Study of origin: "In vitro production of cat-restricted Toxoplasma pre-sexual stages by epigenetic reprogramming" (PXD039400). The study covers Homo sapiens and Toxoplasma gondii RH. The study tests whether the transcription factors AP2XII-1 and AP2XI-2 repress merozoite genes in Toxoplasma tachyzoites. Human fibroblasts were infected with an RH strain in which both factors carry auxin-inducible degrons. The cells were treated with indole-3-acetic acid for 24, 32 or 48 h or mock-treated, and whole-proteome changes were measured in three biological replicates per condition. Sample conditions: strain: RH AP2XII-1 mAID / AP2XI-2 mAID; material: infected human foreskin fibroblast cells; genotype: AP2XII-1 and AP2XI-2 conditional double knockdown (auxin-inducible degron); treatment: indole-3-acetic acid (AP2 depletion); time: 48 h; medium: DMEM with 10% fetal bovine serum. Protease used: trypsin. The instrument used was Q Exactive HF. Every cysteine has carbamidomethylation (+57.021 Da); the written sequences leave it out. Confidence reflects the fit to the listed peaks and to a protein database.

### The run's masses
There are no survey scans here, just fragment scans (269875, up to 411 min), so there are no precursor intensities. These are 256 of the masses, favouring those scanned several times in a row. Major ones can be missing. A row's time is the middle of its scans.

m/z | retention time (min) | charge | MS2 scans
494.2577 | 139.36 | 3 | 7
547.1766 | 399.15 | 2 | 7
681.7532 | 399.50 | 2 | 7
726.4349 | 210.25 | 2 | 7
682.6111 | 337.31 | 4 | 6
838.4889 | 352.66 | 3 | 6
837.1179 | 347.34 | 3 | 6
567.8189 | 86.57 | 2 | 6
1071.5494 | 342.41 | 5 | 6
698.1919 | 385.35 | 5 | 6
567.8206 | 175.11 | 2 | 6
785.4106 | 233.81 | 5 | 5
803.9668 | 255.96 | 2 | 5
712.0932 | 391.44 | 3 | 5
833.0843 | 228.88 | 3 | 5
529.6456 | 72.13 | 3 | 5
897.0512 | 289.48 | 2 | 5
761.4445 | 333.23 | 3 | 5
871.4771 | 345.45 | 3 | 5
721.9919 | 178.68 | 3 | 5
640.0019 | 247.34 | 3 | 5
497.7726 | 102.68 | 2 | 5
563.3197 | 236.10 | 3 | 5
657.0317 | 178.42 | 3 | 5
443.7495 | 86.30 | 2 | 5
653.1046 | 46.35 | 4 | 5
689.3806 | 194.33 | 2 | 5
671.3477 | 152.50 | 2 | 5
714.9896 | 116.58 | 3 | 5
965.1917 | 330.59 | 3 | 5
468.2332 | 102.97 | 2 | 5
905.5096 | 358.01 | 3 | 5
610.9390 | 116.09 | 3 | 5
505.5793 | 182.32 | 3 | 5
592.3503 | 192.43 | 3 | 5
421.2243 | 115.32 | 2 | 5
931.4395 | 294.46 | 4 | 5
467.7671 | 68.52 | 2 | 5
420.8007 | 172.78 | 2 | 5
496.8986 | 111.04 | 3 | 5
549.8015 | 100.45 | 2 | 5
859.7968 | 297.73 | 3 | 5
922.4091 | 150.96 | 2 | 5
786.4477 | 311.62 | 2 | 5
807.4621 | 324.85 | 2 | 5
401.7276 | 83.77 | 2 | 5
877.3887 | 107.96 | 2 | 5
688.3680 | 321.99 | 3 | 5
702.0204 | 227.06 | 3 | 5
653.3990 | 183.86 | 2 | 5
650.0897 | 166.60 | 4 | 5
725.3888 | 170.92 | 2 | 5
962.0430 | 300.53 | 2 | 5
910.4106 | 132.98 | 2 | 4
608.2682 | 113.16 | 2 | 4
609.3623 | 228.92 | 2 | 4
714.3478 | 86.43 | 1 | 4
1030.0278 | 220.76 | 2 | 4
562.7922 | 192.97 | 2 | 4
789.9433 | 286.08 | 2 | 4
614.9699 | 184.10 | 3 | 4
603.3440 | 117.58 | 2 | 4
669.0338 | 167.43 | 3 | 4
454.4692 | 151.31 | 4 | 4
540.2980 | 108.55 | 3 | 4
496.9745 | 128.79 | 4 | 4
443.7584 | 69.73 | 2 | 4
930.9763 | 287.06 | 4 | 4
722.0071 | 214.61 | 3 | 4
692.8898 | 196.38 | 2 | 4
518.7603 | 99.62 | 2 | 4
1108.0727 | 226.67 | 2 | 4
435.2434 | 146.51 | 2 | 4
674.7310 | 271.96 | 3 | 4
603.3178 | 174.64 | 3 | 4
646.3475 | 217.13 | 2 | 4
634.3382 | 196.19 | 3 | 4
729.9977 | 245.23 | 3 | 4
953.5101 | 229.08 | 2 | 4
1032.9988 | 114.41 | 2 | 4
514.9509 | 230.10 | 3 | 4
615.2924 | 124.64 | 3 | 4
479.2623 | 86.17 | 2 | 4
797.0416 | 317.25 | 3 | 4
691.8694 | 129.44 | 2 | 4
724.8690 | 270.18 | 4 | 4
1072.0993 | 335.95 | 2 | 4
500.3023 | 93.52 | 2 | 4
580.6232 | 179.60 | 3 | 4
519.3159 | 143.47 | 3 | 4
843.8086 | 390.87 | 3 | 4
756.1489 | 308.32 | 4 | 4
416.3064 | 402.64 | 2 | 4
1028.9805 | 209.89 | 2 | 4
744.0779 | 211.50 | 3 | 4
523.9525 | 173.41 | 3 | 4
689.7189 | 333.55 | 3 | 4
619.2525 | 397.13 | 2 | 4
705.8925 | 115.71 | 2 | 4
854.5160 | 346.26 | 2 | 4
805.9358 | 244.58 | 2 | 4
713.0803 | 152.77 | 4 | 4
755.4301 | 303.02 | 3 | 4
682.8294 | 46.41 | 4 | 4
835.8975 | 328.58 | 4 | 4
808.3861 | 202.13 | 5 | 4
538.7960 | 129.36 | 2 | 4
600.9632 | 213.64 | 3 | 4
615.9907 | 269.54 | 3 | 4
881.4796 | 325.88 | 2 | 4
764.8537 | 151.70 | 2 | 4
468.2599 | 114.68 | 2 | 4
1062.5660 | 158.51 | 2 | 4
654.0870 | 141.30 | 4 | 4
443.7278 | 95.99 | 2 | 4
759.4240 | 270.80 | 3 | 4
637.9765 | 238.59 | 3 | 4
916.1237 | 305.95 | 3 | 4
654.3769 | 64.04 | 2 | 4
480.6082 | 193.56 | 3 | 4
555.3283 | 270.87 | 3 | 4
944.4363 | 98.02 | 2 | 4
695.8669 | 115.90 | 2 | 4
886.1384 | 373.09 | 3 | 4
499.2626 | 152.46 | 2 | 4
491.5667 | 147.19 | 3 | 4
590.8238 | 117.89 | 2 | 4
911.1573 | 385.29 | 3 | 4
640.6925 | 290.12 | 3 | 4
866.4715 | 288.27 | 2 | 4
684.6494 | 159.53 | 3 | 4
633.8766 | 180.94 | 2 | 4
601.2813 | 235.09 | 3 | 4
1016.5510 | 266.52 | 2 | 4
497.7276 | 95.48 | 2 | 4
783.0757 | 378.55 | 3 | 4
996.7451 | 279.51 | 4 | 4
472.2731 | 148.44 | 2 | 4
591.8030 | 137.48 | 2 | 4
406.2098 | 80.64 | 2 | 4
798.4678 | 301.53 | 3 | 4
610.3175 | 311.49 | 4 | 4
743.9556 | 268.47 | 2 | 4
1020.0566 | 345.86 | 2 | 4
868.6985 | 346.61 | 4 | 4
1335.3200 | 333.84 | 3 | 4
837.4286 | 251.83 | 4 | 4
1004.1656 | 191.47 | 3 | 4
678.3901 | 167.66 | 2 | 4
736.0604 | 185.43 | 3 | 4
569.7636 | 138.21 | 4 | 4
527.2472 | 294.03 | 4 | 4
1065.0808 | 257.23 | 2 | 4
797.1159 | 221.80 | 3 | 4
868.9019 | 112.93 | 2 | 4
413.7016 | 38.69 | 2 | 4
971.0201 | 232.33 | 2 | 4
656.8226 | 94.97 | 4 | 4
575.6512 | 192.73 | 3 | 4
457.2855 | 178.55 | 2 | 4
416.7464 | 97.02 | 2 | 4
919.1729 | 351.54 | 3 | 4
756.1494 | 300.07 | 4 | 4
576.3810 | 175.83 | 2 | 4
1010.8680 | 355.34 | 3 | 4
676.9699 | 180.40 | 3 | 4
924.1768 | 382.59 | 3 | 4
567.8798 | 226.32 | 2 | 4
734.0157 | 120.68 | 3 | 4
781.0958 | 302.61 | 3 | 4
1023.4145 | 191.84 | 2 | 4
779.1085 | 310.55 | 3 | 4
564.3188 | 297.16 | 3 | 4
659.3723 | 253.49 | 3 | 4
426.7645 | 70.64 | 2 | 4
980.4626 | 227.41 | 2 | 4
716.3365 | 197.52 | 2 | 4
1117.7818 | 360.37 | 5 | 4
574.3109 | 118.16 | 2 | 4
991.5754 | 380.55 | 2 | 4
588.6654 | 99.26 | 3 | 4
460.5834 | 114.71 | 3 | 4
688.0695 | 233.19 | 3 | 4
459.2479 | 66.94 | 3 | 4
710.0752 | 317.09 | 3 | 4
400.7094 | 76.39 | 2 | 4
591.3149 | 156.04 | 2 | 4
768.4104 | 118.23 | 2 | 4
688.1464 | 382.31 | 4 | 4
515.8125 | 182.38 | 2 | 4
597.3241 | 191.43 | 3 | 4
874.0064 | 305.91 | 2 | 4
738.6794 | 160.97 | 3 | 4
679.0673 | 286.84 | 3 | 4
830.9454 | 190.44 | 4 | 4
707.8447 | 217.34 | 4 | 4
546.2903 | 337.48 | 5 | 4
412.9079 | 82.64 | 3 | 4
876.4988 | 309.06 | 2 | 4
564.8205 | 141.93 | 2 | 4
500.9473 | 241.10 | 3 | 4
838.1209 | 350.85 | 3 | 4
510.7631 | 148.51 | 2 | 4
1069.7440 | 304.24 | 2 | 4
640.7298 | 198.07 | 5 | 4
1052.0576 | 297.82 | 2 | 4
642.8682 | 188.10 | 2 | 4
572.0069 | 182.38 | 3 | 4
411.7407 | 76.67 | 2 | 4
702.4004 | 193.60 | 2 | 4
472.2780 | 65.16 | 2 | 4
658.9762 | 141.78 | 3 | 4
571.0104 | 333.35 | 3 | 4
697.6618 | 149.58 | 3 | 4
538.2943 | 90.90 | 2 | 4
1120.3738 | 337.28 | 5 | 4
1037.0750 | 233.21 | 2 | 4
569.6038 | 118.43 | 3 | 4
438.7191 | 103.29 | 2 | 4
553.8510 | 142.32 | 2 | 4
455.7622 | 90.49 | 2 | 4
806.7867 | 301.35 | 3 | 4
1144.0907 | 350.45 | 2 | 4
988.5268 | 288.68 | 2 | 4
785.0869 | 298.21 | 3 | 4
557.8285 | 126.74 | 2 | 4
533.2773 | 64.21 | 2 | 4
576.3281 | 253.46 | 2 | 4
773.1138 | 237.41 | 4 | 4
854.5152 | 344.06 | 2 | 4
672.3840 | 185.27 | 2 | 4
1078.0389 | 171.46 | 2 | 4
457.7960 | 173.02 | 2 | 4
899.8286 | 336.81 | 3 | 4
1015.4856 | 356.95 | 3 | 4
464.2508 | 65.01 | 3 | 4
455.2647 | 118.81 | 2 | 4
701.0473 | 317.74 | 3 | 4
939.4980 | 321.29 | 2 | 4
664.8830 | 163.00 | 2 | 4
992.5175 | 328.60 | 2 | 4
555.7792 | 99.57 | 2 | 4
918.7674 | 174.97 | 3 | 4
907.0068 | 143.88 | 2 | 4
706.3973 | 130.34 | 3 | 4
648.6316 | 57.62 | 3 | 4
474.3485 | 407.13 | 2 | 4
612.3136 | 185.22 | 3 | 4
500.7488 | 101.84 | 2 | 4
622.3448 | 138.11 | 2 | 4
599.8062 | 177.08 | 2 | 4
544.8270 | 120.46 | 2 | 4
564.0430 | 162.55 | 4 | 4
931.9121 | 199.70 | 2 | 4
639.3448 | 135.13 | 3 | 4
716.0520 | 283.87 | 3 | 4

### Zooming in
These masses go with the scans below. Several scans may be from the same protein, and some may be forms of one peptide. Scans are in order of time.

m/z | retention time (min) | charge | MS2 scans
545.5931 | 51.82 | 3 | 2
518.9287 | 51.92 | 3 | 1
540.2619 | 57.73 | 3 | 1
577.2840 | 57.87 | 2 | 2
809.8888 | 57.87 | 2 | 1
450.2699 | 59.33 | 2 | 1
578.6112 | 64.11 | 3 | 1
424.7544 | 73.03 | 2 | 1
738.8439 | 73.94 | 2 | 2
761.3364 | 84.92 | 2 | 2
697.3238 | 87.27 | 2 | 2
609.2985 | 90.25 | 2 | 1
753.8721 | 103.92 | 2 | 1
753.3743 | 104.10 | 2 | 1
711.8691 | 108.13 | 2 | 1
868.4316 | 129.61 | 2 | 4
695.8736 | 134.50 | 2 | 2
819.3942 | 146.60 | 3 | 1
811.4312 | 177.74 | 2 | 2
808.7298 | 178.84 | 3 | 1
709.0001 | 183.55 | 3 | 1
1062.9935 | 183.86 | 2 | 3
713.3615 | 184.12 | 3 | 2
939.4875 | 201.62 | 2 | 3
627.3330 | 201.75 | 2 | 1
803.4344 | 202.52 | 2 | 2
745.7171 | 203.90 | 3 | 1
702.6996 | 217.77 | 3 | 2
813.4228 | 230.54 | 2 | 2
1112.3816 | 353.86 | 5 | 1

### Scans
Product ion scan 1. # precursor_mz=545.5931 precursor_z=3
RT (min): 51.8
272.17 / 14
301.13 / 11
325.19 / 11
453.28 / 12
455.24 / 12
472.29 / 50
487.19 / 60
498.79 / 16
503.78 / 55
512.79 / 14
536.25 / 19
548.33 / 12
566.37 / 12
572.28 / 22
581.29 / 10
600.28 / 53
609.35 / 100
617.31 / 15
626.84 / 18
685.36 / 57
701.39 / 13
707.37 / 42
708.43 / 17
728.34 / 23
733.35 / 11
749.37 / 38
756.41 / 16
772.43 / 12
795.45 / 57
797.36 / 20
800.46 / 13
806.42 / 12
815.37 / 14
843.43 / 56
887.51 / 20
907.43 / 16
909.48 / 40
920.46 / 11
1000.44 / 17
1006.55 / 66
Potential peptides:
1. HYGEIQSANVM(ox)VDR 0.99
Protein: RNA recognition motif-containing protein (TGVEG_264610, B9Q3U3, Toxoplasma gondii)
Marked peaks:
536.25 → y4
749.37 → y6
907.43 → y8
301.13 → b2
487.19 → b4
600.28 → b5
728.34 → b6
815.37 → b7
1000.44 → b9
617.31 → y5-H2O
685.36 → y6-CH4SO
756.41 → y7-CH4SO
843.43 → y8-CH4SO
797.36 → b7-H2O
Further peaks fit a co-eluting peptide: KPQVLPHSHVEEDTDPNSVHSIPR, 5+, precursor 544.48. Ions: y2 272.17, b4 453.28, b5 566.37, y5 609.35, y7 795.45, b8 887.51, y9 1006.55

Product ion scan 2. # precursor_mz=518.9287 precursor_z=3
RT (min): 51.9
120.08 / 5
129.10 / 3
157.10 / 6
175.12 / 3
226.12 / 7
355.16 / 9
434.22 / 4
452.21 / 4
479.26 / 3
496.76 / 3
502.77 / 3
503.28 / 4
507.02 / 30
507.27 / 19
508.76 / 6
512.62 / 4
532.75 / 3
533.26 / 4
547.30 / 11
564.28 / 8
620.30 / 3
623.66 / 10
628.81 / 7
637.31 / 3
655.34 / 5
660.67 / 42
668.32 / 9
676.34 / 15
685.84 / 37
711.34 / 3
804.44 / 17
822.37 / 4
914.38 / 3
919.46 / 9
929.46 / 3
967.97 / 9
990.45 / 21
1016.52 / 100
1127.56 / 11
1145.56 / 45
Potential peptides:
1. SPPQEPDKELQMR 0.90
Protein: RNA recognition motif-containing protein (TGVEG_264610, B9Q3U3, Toxoplasma gondii)
Marked peaks:
175.12 → y1
434.22 → y3
547.30 → y4
676.34 → y5
804.44 → y6
1016.52 → y8
508.76 → y8^2
1145.56 → y9
637.31 → y10^2
685.84 → y11^2
1127.56 → y9-H2O
564.28 → y9-H2O^2
628.81 → y10-NH3^2
990.45 → b9-H2O
157.10 → a2
226.12 → internal PQ
355.16 → internal PQE
452.21 → internal PPQE

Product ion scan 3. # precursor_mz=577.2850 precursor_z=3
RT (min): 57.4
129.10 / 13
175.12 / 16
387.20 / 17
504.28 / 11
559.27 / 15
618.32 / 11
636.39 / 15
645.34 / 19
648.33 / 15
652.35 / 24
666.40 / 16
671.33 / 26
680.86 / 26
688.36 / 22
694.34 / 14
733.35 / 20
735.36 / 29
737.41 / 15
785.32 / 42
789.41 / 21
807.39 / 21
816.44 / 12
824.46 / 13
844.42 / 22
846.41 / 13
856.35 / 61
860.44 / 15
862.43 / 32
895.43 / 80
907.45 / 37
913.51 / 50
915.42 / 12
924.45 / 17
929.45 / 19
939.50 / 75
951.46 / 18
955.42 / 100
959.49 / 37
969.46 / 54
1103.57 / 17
Potential peptides:
1. MVSEAPGVPSSPSTEVR 0.90
Protein: p97 (TGRH88_005760, O15644, Toxoplasma gondii)
Marked peaks:
175.12 → y1
504.28 → y4
688.36 → y6
862.43 → y8
959.49 → y9
671.33 → y6-NH3
844.42 → y8-H2O

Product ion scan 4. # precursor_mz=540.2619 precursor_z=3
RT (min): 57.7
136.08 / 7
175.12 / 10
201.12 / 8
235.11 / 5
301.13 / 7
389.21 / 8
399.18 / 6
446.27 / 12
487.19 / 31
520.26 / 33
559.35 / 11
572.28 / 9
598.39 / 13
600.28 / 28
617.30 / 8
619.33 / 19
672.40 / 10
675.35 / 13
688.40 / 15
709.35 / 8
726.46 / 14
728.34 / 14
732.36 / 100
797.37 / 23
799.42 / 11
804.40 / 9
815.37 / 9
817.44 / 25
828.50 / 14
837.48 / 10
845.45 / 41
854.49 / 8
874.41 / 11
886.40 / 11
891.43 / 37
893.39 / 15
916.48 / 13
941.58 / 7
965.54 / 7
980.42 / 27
Compared with scan 1, the neutral mass is about 15.99 Da lighter. Shared peaks include that scan's b2, b4, b5, b6 and b7. Shifted by that mass: that scan's y4 to 520.26.
Potential peptides:
1. HYGEIQSANVMVDR 0.99
Protein: RNA recognition motif-containing protein (TGVEG_264610, B9Q3U3, Toxoplasma gondii)
Marked peaks:
175.12 → y1
389.21 → y3
520.26 → y4
619.33 → y5
804.40 → y7
301.13 → b2
487.19 → b4
600.28 → b5
728.34 → b6
815.37 → b7
874.41 → y8-NH3
399.18 → b7-H2O^2
572.28 → a5
136.08 → Y immonium

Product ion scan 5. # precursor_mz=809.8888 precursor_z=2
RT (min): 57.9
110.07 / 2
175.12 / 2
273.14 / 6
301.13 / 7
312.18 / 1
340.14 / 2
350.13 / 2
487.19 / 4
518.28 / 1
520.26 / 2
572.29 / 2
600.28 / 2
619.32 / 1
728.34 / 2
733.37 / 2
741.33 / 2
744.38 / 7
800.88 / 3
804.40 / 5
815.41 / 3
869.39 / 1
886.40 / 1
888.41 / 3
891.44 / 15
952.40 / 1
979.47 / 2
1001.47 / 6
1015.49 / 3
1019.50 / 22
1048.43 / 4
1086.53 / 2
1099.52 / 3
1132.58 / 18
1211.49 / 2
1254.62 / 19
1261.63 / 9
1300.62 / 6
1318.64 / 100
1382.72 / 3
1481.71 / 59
Same neutral mass as scan 4, at another charge and at about the same time. Recurring here: scan 4's b2, b4, b5, b6, y1, y4, y5 and y7.
Potential peptides:
1. HYGEIQSANVMVDR 0.99
Protein: RNA recognition motif-containing protein (TGVEG_264610, B9Q3U3, Toxoplasma gondii)
Marked peaks:
175.12 → y1
520.26 → y4
619.32 → y5
733.37 → y6
804.40 → y7
891.44 → y8
1019.50 → y9
1132.58 → y10
1261.63 → y11
1318.64 → y12
1481.71 → y13
301.13 → b2
487.19 → b4
600.28 → b5
728.34 → b6
886.40 → b8
1099.52 → b10
340.14 → b3-H2O
273.14 → a2
572.29 → a5
800.88 → p-H2O^2
350.13 → internal YGE
110.07 → H immonium
Further peaks fit a co-eluting peptide: VGSDACASPTVKPAAAEAPELEEK, 3+, precursor 809.73. Ions: y4 518.28, y6 744.38, y7 815.41, y9 1015.49, y10 1086.53, y12 1254.62, y13 1382.72

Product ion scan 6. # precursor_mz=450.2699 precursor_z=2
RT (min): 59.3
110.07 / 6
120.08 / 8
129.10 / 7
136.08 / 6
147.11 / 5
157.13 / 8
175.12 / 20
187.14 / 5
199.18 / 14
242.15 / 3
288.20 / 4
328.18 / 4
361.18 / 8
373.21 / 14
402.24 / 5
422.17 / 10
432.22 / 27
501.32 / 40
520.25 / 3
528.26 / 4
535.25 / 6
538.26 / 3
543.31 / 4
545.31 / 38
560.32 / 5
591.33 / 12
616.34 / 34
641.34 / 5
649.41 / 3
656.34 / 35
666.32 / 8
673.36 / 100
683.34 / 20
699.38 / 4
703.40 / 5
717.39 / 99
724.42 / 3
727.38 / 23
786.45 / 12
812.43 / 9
Potential peptides:
1. LIQLAADR 0.99
Protein: 60S ribosomal protein L7a, putative (BN1205_098620, B9PIM3, Toxoplasma gondii)
Marked peaks:
175.12 → y1
361.18 → y3
432.22 → y4
545.31 → y5
673.36 → y6
786.45 → y7
656.34 → y6-NH3
328.18 → y6-H2O^2
199.18 → a2
242.15 → internal IQ
Further peaks fit a co-eluting peptide: ALTDVNLR, 2+, precursor 451.26. Ions: y2 288.20, y3 402.24, y4 501.32, y5 616.34, y6 717.39

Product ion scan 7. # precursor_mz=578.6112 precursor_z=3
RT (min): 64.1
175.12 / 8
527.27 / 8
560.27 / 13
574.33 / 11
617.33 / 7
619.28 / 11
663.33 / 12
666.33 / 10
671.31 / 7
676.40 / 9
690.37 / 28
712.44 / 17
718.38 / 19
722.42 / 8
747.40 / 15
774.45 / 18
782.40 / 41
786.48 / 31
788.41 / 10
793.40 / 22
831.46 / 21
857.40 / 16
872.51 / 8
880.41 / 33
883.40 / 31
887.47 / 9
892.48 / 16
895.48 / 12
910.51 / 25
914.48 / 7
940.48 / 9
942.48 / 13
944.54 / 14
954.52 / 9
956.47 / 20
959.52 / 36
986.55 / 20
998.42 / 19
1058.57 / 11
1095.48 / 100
Potential peptides:
1. EKGQPVPDTYEEWR 0.90
Protein: p97 (TGRH88_005760, O15644, Toxoplasma gondii)
Marked peaks:
175.12 → y1
619.28 → y4
883.40 → y6
998.42 → y7
1095.48 → y8

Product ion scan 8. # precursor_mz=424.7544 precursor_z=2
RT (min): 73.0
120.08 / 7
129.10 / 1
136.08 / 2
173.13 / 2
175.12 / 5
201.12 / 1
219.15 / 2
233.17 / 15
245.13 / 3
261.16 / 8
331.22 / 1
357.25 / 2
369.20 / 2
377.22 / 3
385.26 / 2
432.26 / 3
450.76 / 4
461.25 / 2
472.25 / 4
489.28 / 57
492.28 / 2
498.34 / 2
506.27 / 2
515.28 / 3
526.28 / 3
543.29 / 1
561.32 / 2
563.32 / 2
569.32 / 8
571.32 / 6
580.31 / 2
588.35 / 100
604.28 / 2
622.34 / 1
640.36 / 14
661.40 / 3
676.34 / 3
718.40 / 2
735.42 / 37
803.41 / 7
Potential peptides:
1. LFVGGLSR 0.99
Protein: RNA recognition motif-containing protein (TGVEG_264610, B9Q3U3, Toxoplasma gondii)
Marked peaks:
175.12 → y1
432.26 → y4
489.28 → y5
588.35 → y6
735.42 → y7
261.16 → b2
245.13 → y2-NH3
472.25 → y5-NH3
571.32 → y6-NH3
233.17 → a2
120.08 → F immonium
Further peaks fit a co-eluting peptide: LSLGTYASLHGR, 3+, precursor 425.57. Ions: b2 201.12, y3 369.20, y5 569.32, y6 640.36, y7 803.41

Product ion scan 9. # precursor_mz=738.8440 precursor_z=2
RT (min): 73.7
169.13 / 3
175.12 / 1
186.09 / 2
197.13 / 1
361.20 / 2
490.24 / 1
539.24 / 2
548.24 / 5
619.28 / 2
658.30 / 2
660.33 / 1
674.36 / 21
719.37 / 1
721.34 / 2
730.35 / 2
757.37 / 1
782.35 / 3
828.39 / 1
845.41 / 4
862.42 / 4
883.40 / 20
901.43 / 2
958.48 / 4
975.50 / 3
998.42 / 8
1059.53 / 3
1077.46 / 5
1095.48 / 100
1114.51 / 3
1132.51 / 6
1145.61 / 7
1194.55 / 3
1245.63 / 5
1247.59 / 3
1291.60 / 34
Compared with scan 7, the neutral mass is about 257.14 Da lighter. The peaks in common include that scan's y1, y4, y6, y7 and y8.
Potential peptides:
1. GQPVPDTYEEWR 0.99
Protein: p97 (TGRH88_005760, O15644, Toxoplasma gondii)
Marked peaks:
175.12 → y1
361.20 → y2
490.24 → y3
619.28 → y4
782.35 → y5
883.40 → y6
998.42 → y7
1095.48 → y8
548.24 → y8^2
1194.55 → y9
1291.60 → y10
186.09 → b2
1077.46 → y8-H2O
539.24 → y8-H2O^2
169.13 → internal PV-CO
197.13 → internal PV
Further peaks fit a co-eluting peptide: VADDKEVSGSSGILV, 2+, precursor 738.38. Ions: b6 658.30, b7 757.37, b9 901.43, b12 1132.51

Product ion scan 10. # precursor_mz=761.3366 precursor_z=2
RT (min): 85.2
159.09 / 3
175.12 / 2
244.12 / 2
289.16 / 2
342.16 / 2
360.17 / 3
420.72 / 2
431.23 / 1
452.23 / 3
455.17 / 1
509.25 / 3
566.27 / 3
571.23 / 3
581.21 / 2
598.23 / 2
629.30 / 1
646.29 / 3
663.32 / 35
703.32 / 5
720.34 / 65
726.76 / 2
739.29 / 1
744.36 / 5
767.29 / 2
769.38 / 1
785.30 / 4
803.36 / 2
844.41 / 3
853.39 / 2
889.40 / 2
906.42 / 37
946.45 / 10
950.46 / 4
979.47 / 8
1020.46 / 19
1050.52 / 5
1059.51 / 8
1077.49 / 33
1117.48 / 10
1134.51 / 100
Potential peptides:
1. GSGWGGNWGPGGYGGR 0.99
Protein: RNA recognition motif-containing protein (TGVEG_264610, B9Q3U3, Toxoplasma gondii)
Marked peaks:
175.12 → y1
289.16 → y3
452.23 → y4
509.25 → y5
566.27 → y6
663.32 → y7
720.34 → y8
906.42 → y9
1020.46 → y10
1077.49 → y11
1134.51 → y12
646.29 → y7-NH3
703.32 → y8-NH3
889.40 → y9-NH3
1117.48 → y12-NH3
785.30 → b8-NH3
159.09 → W immonium

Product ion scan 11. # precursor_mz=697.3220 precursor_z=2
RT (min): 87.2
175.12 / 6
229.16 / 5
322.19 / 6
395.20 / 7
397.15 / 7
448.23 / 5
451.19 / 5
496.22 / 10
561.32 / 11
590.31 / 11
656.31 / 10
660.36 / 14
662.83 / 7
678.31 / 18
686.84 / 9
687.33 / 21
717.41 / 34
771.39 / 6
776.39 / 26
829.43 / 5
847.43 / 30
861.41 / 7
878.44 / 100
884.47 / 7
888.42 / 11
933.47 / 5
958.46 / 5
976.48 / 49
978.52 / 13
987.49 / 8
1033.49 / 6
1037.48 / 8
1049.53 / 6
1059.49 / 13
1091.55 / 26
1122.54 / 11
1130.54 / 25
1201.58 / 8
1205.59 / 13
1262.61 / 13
Potential peptides:
1. QAAM(ox)EAWTQWR 0.99
Protein: p97 (TGRH88_005760, O15644, Toxoplasma gondii)
Marked peaks:
175.12 → y1
590.31 → y4
776.39 → y5
847.43 → y6
958.46 → y7-H2O
1130.54 → y9-CH4SO
1201.58 → y10-CH4SO

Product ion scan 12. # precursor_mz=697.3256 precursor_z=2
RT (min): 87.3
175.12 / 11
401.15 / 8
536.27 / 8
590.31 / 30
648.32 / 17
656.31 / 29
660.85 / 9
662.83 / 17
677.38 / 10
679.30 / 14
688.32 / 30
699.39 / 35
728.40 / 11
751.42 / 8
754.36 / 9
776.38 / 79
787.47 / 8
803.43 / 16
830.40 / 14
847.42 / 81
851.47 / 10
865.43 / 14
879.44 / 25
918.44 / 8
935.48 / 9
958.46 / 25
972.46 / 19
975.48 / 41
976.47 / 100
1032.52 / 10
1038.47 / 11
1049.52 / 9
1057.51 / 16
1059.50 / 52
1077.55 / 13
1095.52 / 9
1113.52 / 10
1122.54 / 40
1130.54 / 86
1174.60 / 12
Same precursor as scan 11 and at about the same time. The peaks in common include that scan's y1, y4, y5 and y6.
Potential peptides:
1. QAAM(ox)EAWTQWR 0.90
Protein: p97 (TGRH88_005760, O15644, Toxoplasma gondii)
Marked peaks:
175.12 → y1
590.31 → y4
776.38 → y5
847.42 → y6
976.47 → y7
958.46 → y7-H2O
1059.50 → y8-CH4SO
1130.54 → y9-CH4SO
401.15 → b4-NH3
688.32 → p-H2O^2

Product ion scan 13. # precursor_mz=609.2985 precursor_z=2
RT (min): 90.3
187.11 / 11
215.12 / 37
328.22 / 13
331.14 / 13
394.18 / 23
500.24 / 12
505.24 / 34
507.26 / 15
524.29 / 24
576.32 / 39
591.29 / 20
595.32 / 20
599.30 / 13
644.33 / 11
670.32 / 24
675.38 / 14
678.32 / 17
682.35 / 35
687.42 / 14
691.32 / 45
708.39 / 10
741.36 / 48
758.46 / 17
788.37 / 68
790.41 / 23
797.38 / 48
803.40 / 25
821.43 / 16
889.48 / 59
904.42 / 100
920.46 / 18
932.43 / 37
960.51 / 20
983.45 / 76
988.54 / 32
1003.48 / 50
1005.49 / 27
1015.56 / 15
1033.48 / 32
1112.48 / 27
Potential peptides:
1. DVVYAYLCSK 0.99
Protein: 60S ribosomal protein L7a, putative (BN1205_098620, B9PIM3, Toxoplasma gondii)
Marked peaks:
394.18 → y3
507.26 → y4
670.32 → y5
741.36 → y6
904.42 → y7
1003.48 → y8
187.11 → a2

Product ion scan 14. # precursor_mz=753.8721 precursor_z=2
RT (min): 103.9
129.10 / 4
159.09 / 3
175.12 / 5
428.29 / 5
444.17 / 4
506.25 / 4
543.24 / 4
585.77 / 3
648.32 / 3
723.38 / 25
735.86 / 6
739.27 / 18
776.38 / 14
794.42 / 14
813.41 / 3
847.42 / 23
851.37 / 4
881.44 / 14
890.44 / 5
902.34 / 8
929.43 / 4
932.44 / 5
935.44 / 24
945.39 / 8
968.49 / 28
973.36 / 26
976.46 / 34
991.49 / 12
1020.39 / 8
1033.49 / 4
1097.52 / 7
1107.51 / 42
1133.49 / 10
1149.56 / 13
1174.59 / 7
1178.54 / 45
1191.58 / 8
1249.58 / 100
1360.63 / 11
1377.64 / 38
Potential peptides:
1. KQAAMEAWTQWR as its M+1 isotope 0.99
Protein: p97 (TGRH88_005760, O15644, Toxoplasma gondii)
Marked peaks:
175.12 → y1
776.38 → y5
847.42 → y6
976.46 → y7
1107.51 → y8
1178.54 → y9
1249.58 → y10
1377.64 → y11
1360.63 → y11-NH3
159.09 → W immonium

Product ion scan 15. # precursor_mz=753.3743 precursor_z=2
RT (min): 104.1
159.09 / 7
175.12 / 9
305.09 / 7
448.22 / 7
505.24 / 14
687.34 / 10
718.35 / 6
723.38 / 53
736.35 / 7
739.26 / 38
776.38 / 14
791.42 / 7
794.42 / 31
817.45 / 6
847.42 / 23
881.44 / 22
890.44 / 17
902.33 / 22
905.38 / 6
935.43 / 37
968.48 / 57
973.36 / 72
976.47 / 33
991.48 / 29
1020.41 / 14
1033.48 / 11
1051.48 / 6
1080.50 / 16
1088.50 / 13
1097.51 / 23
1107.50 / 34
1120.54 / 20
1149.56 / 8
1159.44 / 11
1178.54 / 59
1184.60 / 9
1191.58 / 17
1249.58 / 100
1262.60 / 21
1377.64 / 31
Compared with scan 12, the neutral mass is about 112.10 Da heavier. Recurring here: scan 12's y1, y5, y6 and y7.
Potential peptides:
1. KQAAMEAWTQWR 0.99
Protein: p97 (TGRH88_005760, O15644, Toxoplasma gondii)
Marked peaks:
175.12 → y1
776.38 → y5
847.42 → y6
976.47 → y7
1107.50 → y8
1178.54 → y9
1249.58 → y10
1377.64 → y11
159.09 → W immonium

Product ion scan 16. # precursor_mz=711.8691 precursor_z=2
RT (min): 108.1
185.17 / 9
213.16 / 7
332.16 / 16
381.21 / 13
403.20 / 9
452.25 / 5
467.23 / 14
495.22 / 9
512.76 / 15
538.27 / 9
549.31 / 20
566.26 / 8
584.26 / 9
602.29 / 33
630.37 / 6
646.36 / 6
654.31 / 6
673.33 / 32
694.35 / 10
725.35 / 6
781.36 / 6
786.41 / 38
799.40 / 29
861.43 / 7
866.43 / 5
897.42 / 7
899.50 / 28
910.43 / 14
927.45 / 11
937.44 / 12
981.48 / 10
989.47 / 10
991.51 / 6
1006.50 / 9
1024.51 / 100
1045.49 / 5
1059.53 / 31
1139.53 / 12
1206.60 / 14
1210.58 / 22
Potential peptides:
1. VLADPQGW(diox)TLYK 0.35
Protein: p97 (TGRH88_005760, O15644, Toxoplasma gondii), if the peptide is right
Marked peaks:
799.40 → y6
927.45 → y7
1024.51 → y8
512.76 → y8^2
1139.53 → y9
1210.58 → y10
213.16 → b2
725.35 → y5-NH3
910.43 → y7-NH3
1006.50 → y8-H2O
381.21 → b4-H2O
185.17 → a2

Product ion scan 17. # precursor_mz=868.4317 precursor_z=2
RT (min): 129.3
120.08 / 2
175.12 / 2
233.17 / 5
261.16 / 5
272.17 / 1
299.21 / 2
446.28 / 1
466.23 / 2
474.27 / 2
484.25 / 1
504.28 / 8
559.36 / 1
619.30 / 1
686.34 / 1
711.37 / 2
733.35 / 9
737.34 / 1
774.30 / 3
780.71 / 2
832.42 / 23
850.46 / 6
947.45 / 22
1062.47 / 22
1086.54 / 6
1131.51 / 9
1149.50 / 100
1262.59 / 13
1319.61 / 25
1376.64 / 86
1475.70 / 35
Potential peptides:
1. LFVGGISDDVNDESLR 0.99
Protein: RNA recognition motif-containing protein (TGVEG_264610, B9Q3U3, Toxoplasma gondii)
Marked peaks:
175.12 → y1
504.28 → y4
619.30 → y5
733.35 → y6
832.42 → y7
947.45 → y8
1062.47 → y9
1149.50 → y10
1262.59 → y11
1319.61 → y12
1376.64 → y13
1475.70 → y14
261.16 → b2
474.27 → b5
1131.51 → y10-H2O
233.17 → a2
446.28 → a5
120.08 → F immonium

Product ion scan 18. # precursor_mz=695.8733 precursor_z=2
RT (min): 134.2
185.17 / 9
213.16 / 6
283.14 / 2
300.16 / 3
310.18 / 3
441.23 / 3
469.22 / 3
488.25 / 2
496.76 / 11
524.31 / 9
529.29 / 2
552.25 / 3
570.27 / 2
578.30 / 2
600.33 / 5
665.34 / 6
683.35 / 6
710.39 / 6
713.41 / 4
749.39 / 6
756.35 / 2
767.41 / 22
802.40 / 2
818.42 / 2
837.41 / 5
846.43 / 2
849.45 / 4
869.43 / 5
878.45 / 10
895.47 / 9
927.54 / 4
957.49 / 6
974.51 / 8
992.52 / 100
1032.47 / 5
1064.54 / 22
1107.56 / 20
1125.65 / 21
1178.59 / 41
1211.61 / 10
Potential peptides:
1. VLADPQGWTLYK 0.99
Protein: p97 (TGRH88_005760, O15644, Toxoplasma gondii)
Marked peaks:
310.18 → y2
524.31 → y4
710.39 → y5
767.41 → y6
895.47 → y7
992.52 → y8
496.76 → y8^2
1107.56 → y9
1178.59 → y10
213.16 → b2
878.45 → y7-NH3
974.51 → y8-H2O
488.25 → y8-NH3^2
1064.54 → b10-NH3
185.17 → a2
283.14 → internal PQG
300.16 → internal LAD
469.22 → internal PQGW
570.27 → internal PQGWT
683.35 → internal PQGWTL

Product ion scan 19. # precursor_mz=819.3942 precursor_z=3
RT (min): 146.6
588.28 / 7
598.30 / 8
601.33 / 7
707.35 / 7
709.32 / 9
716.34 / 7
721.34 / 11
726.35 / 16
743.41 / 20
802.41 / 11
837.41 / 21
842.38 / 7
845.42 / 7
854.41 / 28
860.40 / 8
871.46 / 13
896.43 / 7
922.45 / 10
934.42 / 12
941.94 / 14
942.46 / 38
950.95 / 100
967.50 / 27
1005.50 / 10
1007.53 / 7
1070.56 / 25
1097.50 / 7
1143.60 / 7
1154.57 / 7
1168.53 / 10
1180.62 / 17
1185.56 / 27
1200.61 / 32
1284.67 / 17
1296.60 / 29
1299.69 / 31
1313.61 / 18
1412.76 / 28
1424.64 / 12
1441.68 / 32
Potential peptides:
1. SSAGGPVPNTFQQW(diox)LQQNEHAK 0.40
Protein: p97 (TGRH88_005760, O15644, Toxoplasma gondii), if the peptide is right
Marked peaks:
598.30 → y5
726.35 → y6
854.41 → y7
967.50 → y8
1185.56 → y9
1313.61 → y10
1441.68 → y11
721.34 → y11^2
845.42 → y13^2
950.95 → y15^2
709.32 → y6-NH3
1168.53 → y9-NH3
1296.60 → y10-NH3
1424.64 → y11-NH3
941.94 → y15-H2O^2
716.34 → internal PNTFQQ

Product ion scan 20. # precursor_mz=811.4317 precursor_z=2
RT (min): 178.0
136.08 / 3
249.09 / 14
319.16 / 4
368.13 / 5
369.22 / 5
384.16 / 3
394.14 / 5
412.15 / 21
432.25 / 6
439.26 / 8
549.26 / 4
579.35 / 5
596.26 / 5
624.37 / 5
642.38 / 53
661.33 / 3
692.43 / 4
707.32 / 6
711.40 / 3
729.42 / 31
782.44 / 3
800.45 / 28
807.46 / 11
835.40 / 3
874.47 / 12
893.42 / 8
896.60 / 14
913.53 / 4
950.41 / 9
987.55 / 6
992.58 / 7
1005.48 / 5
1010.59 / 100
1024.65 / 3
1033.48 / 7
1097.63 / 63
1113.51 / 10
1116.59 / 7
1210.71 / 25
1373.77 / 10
Potential peptides:
1. M(ox)TYLSPIASPLLDGK 0.99
Protein: 60S ribosomal protein L7a, putative (BN1205_098620, B9PIM3, Toxoplasma gondii)
Marked peaks:
319.16 → y3
432.25 → y4
642.38 → y6
729.42 → y7
800.45 → y8
913.53 → y9
1010.59 → y10
1097.63 → y11
1210.71 → y12
1373.77 → y13
249.09 → b2
412.15 → b3
624.37 → y6-H2O
711.40 → y7-H2O
782.44 → y8-H2O
992.58 → y10-H2O
394.14 → b3-H2O
384.16 → a3
369.22 → internal SPIA
439.26 → internal PLLD
579.35 → internal PIASPL
136.08 → Y immonium

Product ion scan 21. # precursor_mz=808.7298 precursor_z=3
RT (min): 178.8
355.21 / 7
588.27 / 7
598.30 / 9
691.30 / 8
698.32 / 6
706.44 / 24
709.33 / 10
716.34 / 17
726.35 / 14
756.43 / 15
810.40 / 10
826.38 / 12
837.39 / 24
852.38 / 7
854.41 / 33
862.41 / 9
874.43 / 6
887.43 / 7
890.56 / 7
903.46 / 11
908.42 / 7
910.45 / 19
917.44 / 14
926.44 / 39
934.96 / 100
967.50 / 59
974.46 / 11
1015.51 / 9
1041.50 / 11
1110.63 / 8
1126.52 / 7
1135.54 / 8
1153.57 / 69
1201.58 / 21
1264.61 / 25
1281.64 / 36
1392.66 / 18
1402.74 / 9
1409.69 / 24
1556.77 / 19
Potential peptides:
1. SSAGGPVPNTFQQWLQQNEHAK 0.90
Protein: p97 (TGRH88_005760, O15644, Toxoplasma gondii)
Marked peaks:
355.21 → y3
598.30 → y5
726.35 → y6
854.41 → y7
967.50 → y8
1153.57 → y9
1281.64 → y10
1409.69 → y11
1556.77 → y12
934.96 → y15^2
709.33 → y6-NH3
837.39 → y7-NH3
1264.61 → y10-NH3
1392.66 → y11-NH3
926.44 → y15-NH3^2
1126.52 → b12-NH3
716.34 → internal PNTFQQ

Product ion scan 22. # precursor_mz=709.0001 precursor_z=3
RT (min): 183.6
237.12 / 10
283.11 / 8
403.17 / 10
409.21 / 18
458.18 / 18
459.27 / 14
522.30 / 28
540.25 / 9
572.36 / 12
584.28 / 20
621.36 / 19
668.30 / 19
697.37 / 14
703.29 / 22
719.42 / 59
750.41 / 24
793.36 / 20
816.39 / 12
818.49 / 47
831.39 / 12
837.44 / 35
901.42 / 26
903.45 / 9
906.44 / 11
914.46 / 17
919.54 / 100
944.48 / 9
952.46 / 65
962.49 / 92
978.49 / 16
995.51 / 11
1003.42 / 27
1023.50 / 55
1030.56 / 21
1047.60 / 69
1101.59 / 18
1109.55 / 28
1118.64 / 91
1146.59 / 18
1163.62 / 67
Potential peptides:
1. TYFQQYGDVADSEVLFDK 0.99
Protein: RNA recognition motif-containing protein (TGVEG_264610, B9Q3U3, Toxoplasma gondii)
Marked peaks:
409.21 → y3
522.30 → y4
621.36 → y5
750.41 → y6
837.44 → y7
952.46 → y8
1023.50 → y9
540.25 → b4
668.30 → b5
1003.42 → b8
237.12 → a2

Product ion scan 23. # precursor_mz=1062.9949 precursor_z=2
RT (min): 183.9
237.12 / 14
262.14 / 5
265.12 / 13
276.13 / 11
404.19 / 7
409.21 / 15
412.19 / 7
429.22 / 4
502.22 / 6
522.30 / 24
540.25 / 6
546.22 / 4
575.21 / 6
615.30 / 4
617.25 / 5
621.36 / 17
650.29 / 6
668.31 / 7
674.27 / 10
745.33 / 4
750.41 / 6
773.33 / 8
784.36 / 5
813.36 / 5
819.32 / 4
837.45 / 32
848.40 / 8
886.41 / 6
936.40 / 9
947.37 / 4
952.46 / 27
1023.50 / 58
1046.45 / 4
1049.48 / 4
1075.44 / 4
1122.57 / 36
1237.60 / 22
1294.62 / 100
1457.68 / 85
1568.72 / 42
Same neutral mass as scan 22, in a different charge state and at about the same time. Recurring here: scan 22's b5, y3, y4, y5, y6, y7, y8 and y9.
Potential peptides:
1. TYFQQYGDVADSEVLFDK 0.99
Protein: RNA recognition motif-containing protein (TGVEG_264610, B9Q3U3, Toxoplasma gondii)
Marked peaks:
262.14 → y2
409.21 → y3
522.30 → y4
621.36 → y5
750.41 → y6
837.45 → y7
952.46 → y8
1023.50 → y9
1122.57 → y10
1237.60 → y11
1294.62 → y12
1457.68 → y13
265.12 → b2
412.19 → b3
540.25 → b4
668.31 → b5
1568.72 → y14-NH3
784.36 → y14-H2O^2
848.40 → y15-H2O^2
650.29 → b5-H2O
813.36 → b6-H2O
237.12 → a2
276.13 → internal FQ
404.19 → internal FQQ

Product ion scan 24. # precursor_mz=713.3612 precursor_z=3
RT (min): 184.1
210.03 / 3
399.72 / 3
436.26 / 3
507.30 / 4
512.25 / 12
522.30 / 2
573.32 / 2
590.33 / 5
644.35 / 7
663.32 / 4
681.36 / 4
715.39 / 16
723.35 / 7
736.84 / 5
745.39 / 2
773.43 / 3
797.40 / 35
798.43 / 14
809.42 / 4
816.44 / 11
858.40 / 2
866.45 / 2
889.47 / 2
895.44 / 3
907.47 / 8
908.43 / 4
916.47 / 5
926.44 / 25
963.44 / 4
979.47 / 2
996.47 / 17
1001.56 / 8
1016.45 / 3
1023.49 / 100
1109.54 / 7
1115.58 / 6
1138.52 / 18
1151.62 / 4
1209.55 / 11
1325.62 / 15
Potential peptides:
1. AHPGPLAATLADPEGW(diox)ALYR 0.90
Protein: p97 (TGRH88_005760, O15644, Toxoplasma gondii)
Marked peaks:
522.30 → y4
797.40 → y6
926.44 → y7
1023.49 → y8
512.25 → y8^2
1138.52 → y9
1209.55 → y10
573.32 → b6
644.35 → b7
715.39 → b8
816.44 → b9
1115.58 → b12
723.35 → y5-NH3
908.43 → y7-H2O
798.43 → b9-H2O
399.72 → b9-H2O^2
436.26 → internal PGPLA
507.30 → internal PGPLAA

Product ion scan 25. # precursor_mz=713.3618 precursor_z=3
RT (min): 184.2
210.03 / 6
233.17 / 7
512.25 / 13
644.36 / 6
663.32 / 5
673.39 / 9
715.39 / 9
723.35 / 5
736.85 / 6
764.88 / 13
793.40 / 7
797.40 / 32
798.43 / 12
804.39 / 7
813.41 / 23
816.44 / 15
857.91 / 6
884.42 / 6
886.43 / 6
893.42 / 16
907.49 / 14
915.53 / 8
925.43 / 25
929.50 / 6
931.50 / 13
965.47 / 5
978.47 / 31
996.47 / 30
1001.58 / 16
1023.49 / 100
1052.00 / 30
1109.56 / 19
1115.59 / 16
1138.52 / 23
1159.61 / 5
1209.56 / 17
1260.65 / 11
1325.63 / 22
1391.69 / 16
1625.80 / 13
Potential peptides:
1. AHPGPLAATLADPEGW(diox)ALYR 0.35
Protein: p97 (TGRH88_005760, O15644, Toxoplasma gondii), if the peptide is right
Marked peaks:
797.40 → y6
1023.49 → y8
512.25 → y8^2
1138.52 → y9
1209.56 → y10
644.36 → b7
715.39 → b8
816.44 → b9
1115.59 → b12
723.35 → y5-NH3
798.43 → b9-H2O

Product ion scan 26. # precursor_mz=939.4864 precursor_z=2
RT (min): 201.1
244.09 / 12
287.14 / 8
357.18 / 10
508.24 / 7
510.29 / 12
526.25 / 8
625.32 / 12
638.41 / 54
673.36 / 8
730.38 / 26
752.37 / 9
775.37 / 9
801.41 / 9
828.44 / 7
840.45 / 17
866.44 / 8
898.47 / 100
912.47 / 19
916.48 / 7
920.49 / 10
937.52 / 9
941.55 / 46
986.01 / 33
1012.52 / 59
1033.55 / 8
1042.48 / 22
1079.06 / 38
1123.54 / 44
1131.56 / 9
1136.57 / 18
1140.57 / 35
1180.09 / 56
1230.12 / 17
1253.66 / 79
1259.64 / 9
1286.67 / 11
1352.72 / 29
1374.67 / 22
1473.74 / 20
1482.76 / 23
Potential peptides:
1. GPLEEVLQNPAGYSLYK 0.99
Protein: p97 (TGRH88_005760, O15644, Toxoplasma gondii)
Marked peaks:
510.29 → y4
673.36 → y5
730.38 → y6
801.41 → y7
898.47 → y8
1012.52 → y9
1140.57 → y10
1253.66 → y11
1352.72 → y12
526.25 → b5
625.32 → b6
1123.54 → y10-NH3
508.24 → b5-H2O
1131.56 → b11-NH3

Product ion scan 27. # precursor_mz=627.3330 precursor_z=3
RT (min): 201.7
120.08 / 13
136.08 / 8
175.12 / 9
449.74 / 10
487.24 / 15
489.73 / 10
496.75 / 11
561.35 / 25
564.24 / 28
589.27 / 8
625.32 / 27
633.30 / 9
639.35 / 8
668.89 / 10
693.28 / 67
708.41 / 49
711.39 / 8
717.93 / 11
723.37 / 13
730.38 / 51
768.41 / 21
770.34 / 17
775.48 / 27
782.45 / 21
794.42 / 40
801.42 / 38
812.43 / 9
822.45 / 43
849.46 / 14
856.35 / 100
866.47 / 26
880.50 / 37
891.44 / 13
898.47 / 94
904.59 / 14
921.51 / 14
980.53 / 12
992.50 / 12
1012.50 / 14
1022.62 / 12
Potential peptides:
1. GPLEEVLQNPAGYSLYK as its M+2 isotope 0.90
Protein: p97 (TGRH88_005760, O15644, Toxoplasma gondii)
Marked peaks:
730.38 → y6
801.42 → y7
898.47 → y8
449.74 → y8^2
1012.50 → y9
625.32 → b6
866.47 → b8
136.08 → Y immonium

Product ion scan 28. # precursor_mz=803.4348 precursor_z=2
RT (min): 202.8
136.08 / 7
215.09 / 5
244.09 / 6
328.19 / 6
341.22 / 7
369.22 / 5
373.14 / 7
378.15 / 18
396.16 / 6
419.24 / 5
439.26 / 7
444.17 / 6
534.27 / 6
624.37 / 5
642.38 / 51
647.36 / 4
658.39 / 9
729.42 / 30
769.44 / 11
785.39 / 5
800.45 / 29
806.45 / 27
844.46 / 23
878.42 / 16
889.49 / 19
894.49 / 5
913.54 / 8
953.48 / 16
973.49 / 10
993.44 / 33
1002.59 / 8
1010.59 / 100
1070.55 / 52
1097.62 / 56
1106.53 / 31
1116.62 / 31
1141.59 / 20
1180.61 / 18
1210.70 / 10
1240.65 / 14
Relative to scan 20, this peptide measures about 15.99 Da lighter. The peaks in common include scan 20's y6, y7, y8, y9, y10, y11 and y12. Shifted by that mass: scan 20's b3 to 396.16.
Potential peptides:
1. MTYLSPIASPLLDGK 0.99
Protein: 60S ribosomal protein L7a, putative (BN1205_098620, B9PIM3, Toxoplasma gondii)
Marked peaks:
642.38 → y6
729.42 → y7
800.45 → y8
913.54 → y9
1010.59 → y10
1097.62 → y11
1210.70 → y12
396.16 → b3
624.37 → y6-H2O
215.09 → b2-H2O
378.15 → b3-H2O
369.22 → internal SPIA
439.26 → internal PLLD
136.08 → Y immonium

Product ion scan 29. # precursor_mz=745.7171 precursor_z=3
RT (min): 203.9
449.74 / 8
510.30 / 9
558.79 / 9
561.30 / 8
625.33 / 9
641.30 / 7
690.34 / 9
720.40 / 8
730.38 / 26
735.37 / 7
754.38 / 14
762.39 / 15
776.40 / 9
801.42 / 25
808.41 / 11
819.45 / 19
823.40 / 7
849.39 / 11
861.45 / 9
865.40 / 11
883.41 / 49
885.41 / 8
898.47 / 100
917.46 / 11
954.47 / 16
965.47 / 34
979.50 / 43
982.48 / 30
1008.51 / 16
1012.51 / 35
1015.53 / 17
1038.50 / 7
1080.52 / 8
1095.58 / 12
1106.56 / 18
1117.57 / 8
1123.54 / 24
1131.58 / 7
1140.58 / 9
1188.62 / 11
Relative to scan 26, the neutral mass is about 357.17 Da heavier. The peaks in common include scan 26's y4, y6, y7, y8, y9 and y10. Moved by the same mass: scan 26's b5 to 883.41 (b8 here), b6 to 982.48 (b9 here).
Potential peptides:
1. DNKGPLEEVLQNPAGYSLYK 0.99
Protein: p97 (TGRH88_005760, O15644, Toxoplasma gondii)
Marked peaks:
510.30 → y4
730.38 → y6
801.42 → y7
898.47 → y8
449.74 → y8^2
1012.51 → y9
1140.58 → y10
625.33 → b6
754.38 → b7
883.41 → b8
982.48 → b9
1095.58 → b10
1123.54 → y10-NH3
865.40 → b8-H2O
965.47 → b9-NH3
954.47 → b18-H2O^2

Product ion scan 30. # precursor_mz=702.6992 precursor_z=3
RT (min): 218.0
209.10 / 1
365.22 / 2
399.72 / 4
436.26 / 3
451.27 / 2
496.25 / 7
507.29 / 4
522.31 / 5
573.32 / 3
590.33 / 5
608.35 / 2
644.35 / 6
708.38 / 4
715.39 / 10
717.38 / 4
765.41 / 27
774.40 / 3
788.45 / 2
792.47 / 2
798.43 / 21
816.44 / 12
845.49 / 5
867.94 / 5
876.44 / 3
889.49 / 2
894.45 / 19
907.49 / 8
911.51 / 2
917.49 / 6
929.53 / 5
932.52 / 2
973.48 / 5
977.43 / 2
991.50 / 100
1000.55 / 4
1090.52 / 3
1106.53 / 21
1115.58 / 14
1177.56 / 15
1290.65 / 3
Compared with scan 24, the neutral mass is about 31.99 Da lighter. The peaks in common include that scan's b6, b7, b8, b9, b12 and y4. Moved by the same mass, divided by the ion's charge: scan 24's y6 to 765.41, y7 to 894.45, y8 to 991.50, y8^2 to 496.25, y9 to 1106.53.
Potential peptides:
1. AHPGPLAATLADPEGWALYR 0.99
Protein: p97 (TGRH88_005760, O15644, Toxoplasma gondii)
Marked peaks:
451.27 → y3
522.31 → y4
708.38 → y5
765.41 → y6
894.45 → y7
991.50 → y8
496.25 → y8^2
1106.53 → y9
1177.56 → y10
1290.65 → y11
209.10 → b2
573.32 → b6
644.35 → b7
715.39 → b8
816.44 → b9
1000.55 → b11
1115.58 → b12
876.44 → y7-H2O
798.43 → b9-H2O
399.72 → b9-H2O^2
911.51 → b10-H2O
365.22 → internal PGPL
436.26 → internal PGPLA
507.29 → internal PGPLAA

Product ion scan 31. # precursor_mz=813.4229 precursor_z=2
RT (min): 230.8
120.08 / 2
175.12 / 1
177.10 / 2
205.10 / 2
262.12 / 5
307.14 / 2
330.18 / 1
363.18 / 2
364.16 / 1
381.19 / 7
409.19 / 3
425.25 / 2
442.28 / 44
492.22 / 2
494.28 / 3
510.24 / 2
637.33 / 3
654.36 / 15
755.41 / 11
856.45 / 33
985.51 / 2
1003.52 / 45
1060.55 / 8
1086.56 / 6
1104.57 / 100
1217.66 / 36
Potential peptides:
1. GFGFITFTTPDPVAR 0.99
Protein: RNA recognition motif-containing protein (TGVEG_264610, B9Q3U3, Toxoplasma gondii)
Marked peaks:
175.12 → y1
442.28 → y4
654.36 → y6
755.41 → y7
856.45 → y8
1003.52 → y9
1104.57 → y10
1217.66 → y11
205.10 → b2
262.12 → b3
409.19 → b4
425.25 → y4-NH3
637.33 → y6-NH3
985.51 → y9-H2O
1086.56 → y10-H2O
177.10 → a2
381.19 → a4
120.08 → F immonium

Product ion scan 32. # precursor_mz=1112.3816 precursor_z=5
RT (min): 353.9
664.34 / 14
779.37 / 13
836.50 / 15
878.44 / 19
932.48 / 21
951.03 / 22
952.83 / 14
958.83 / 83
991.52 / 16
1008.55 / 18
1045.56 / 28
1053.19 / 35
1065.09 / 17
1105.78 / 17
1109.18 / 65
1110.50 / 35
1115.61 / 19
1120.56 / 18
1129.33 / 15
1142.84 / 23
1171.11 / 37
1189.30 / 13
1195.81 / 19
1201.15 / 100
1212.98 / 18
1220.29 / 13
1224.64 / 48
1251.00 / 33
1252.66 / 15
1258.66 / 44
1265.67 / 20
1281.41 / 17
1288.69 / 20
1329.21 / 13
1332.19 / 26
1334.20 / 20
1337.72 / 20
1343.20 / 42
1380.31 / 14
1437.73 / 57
Potential peptides: not identified

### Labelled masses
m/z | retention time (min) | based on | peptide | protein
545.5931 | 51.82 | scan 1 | HYGEIQSANVM(ox)VDR | RNA recognition motif-containing protein (B9Q3U3)
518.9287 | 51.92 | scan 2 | SPPQEPDKELQMR | RNA recognition motif-containing protein (B9Q3U3)
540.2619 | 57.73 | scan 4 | HYGEIQSANVMVDR | RNA recognition motif-containing protein (B9Q3U3)
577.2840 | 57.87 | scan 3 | MVSEAPGVPSSPSTEVR | p97 (O15644)
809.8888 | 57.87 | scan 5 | HYGEIQSANVMVDR | RNA recognition motif-containing protein (B9Q3U3)
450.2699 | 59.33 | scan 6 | LIQLAADR | 60S ribosomal protein L7a, putative (B9PIM3)
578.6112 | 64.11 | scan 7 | EKGQPVPDTYEEWR | p97 (O15644)
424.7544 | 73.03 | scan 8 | LFVGGLSR | RNA recognition motif-containing protein (B9Q3U3)
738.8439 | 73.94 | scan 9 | GQPVPDTYEEWR | p97 (O15644)
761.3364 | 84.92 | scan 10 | GSGWGGNWGPGGYGGR | RNA recognition motif-containing protein (B9Q3U3)
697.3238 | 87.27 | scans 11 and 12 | QAAM(ox)EAWTQWR | p97 (O15644)
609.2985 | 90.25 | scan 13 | DVVYAYLCSK | 60S ribosomal protein L7a, putative (B9PIM3)
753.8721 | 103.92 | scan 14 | KQAAMEAWTQWR as its M+1 isotope | p97 (O15644)
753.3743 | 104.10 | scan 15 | KQAAMEAWTQWR | p97 (O15644)
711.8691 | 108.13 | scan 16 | VLADPQGW(diox)TLYK (only a guess) | p97 (O15644), if the peptide is right
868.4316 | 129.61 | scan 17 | LFVGGISDDVNDESLR | RNA recognition motif-containing protein (B9Q3U3)
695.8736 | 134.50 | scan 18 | VLADPQGWTLYK | p97 (O15644)
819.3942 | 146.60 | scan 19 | SSAGGPVPNTFQQW(diox)LQQNEHAK (only a guess) | p97 (O15644), if the peptide is right
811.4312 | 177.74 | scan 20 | M(ox)TYLSPIASPLLDGK | 60S ribosomal protein L7a, putative (B9PIM3)
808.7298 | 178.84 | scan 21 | SSAGGPVPNTFQQWLQQNEHAK | p97 (O15644)
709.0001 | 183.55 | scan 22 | TYFQQYGDVADSEVLFDK | RNA recognition motif-containing protein (B9Q3U3)
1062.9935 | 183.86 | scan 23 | TYFQQYGDVADSEVLFDK | RNA recognition motif-containing protein (B9Q3U3)
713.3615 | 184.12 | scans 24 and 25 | AHPGPLAATLADPEGW(diox)ALYR | p97 (O15644)
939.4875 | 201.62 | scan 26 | GPLEEVLQNPAGYSLYK | p97 (O15644)
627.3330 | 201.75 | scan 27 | GPLEEVLQNPAGYSLYK as its M+2 isotope | p97 (O15644)
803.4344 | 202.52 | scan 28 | MTYLSPIASPLLDGK | 60S ribosomal protein L7a, putative (B9PIM3)
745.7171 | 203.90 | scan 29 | DNKGPLEEVLQNPAGYSLYK | p97 (O15644)
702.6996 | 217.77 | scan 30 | AHPGPLAATLADPEGWALYR | p97 (O15644)
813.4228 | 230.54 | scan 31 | GFGFITFTTPDPVAR | RNA recognition motif-containing protein (B9Q3U3)
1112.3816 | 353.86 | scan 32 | no label | -

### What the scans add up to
- Scans 1, 2, 4, 5, 8, 10, 17, 22, 23 and 31: 7 peptides of RNA recognition motif-containing protein (TGVEG_264610, B9Q3U3, Toxoplasma gondii). These scans cover residues 111-123, 125-132, 141-158, 165-179, 218-233, 238-251 and 299-314 of its 430 residues.
- Scans 3, 7, 9, 11, 12, 14, 15, 18, 21, 24, 26, 27, 29 and 30: 10 peptides of p97 (TGRH88_005760, O15644, Toxoplasma gondii). These scans cover residues 16-32, 45-64, 68-89, 121-134, 154-173, 198-209 and 219-230 of its 877 residues. Scans 16, 19 and 25 may belong here too.
- Scans 6, 13, 20 and 28: 3 peptides of 60S ribosomal protein L7a, putative (BN1205_098620, B9PIM3, Toxoplasma gondii). These scans cover residues 13-27, 35-42 and 110-119 of its 173 residues.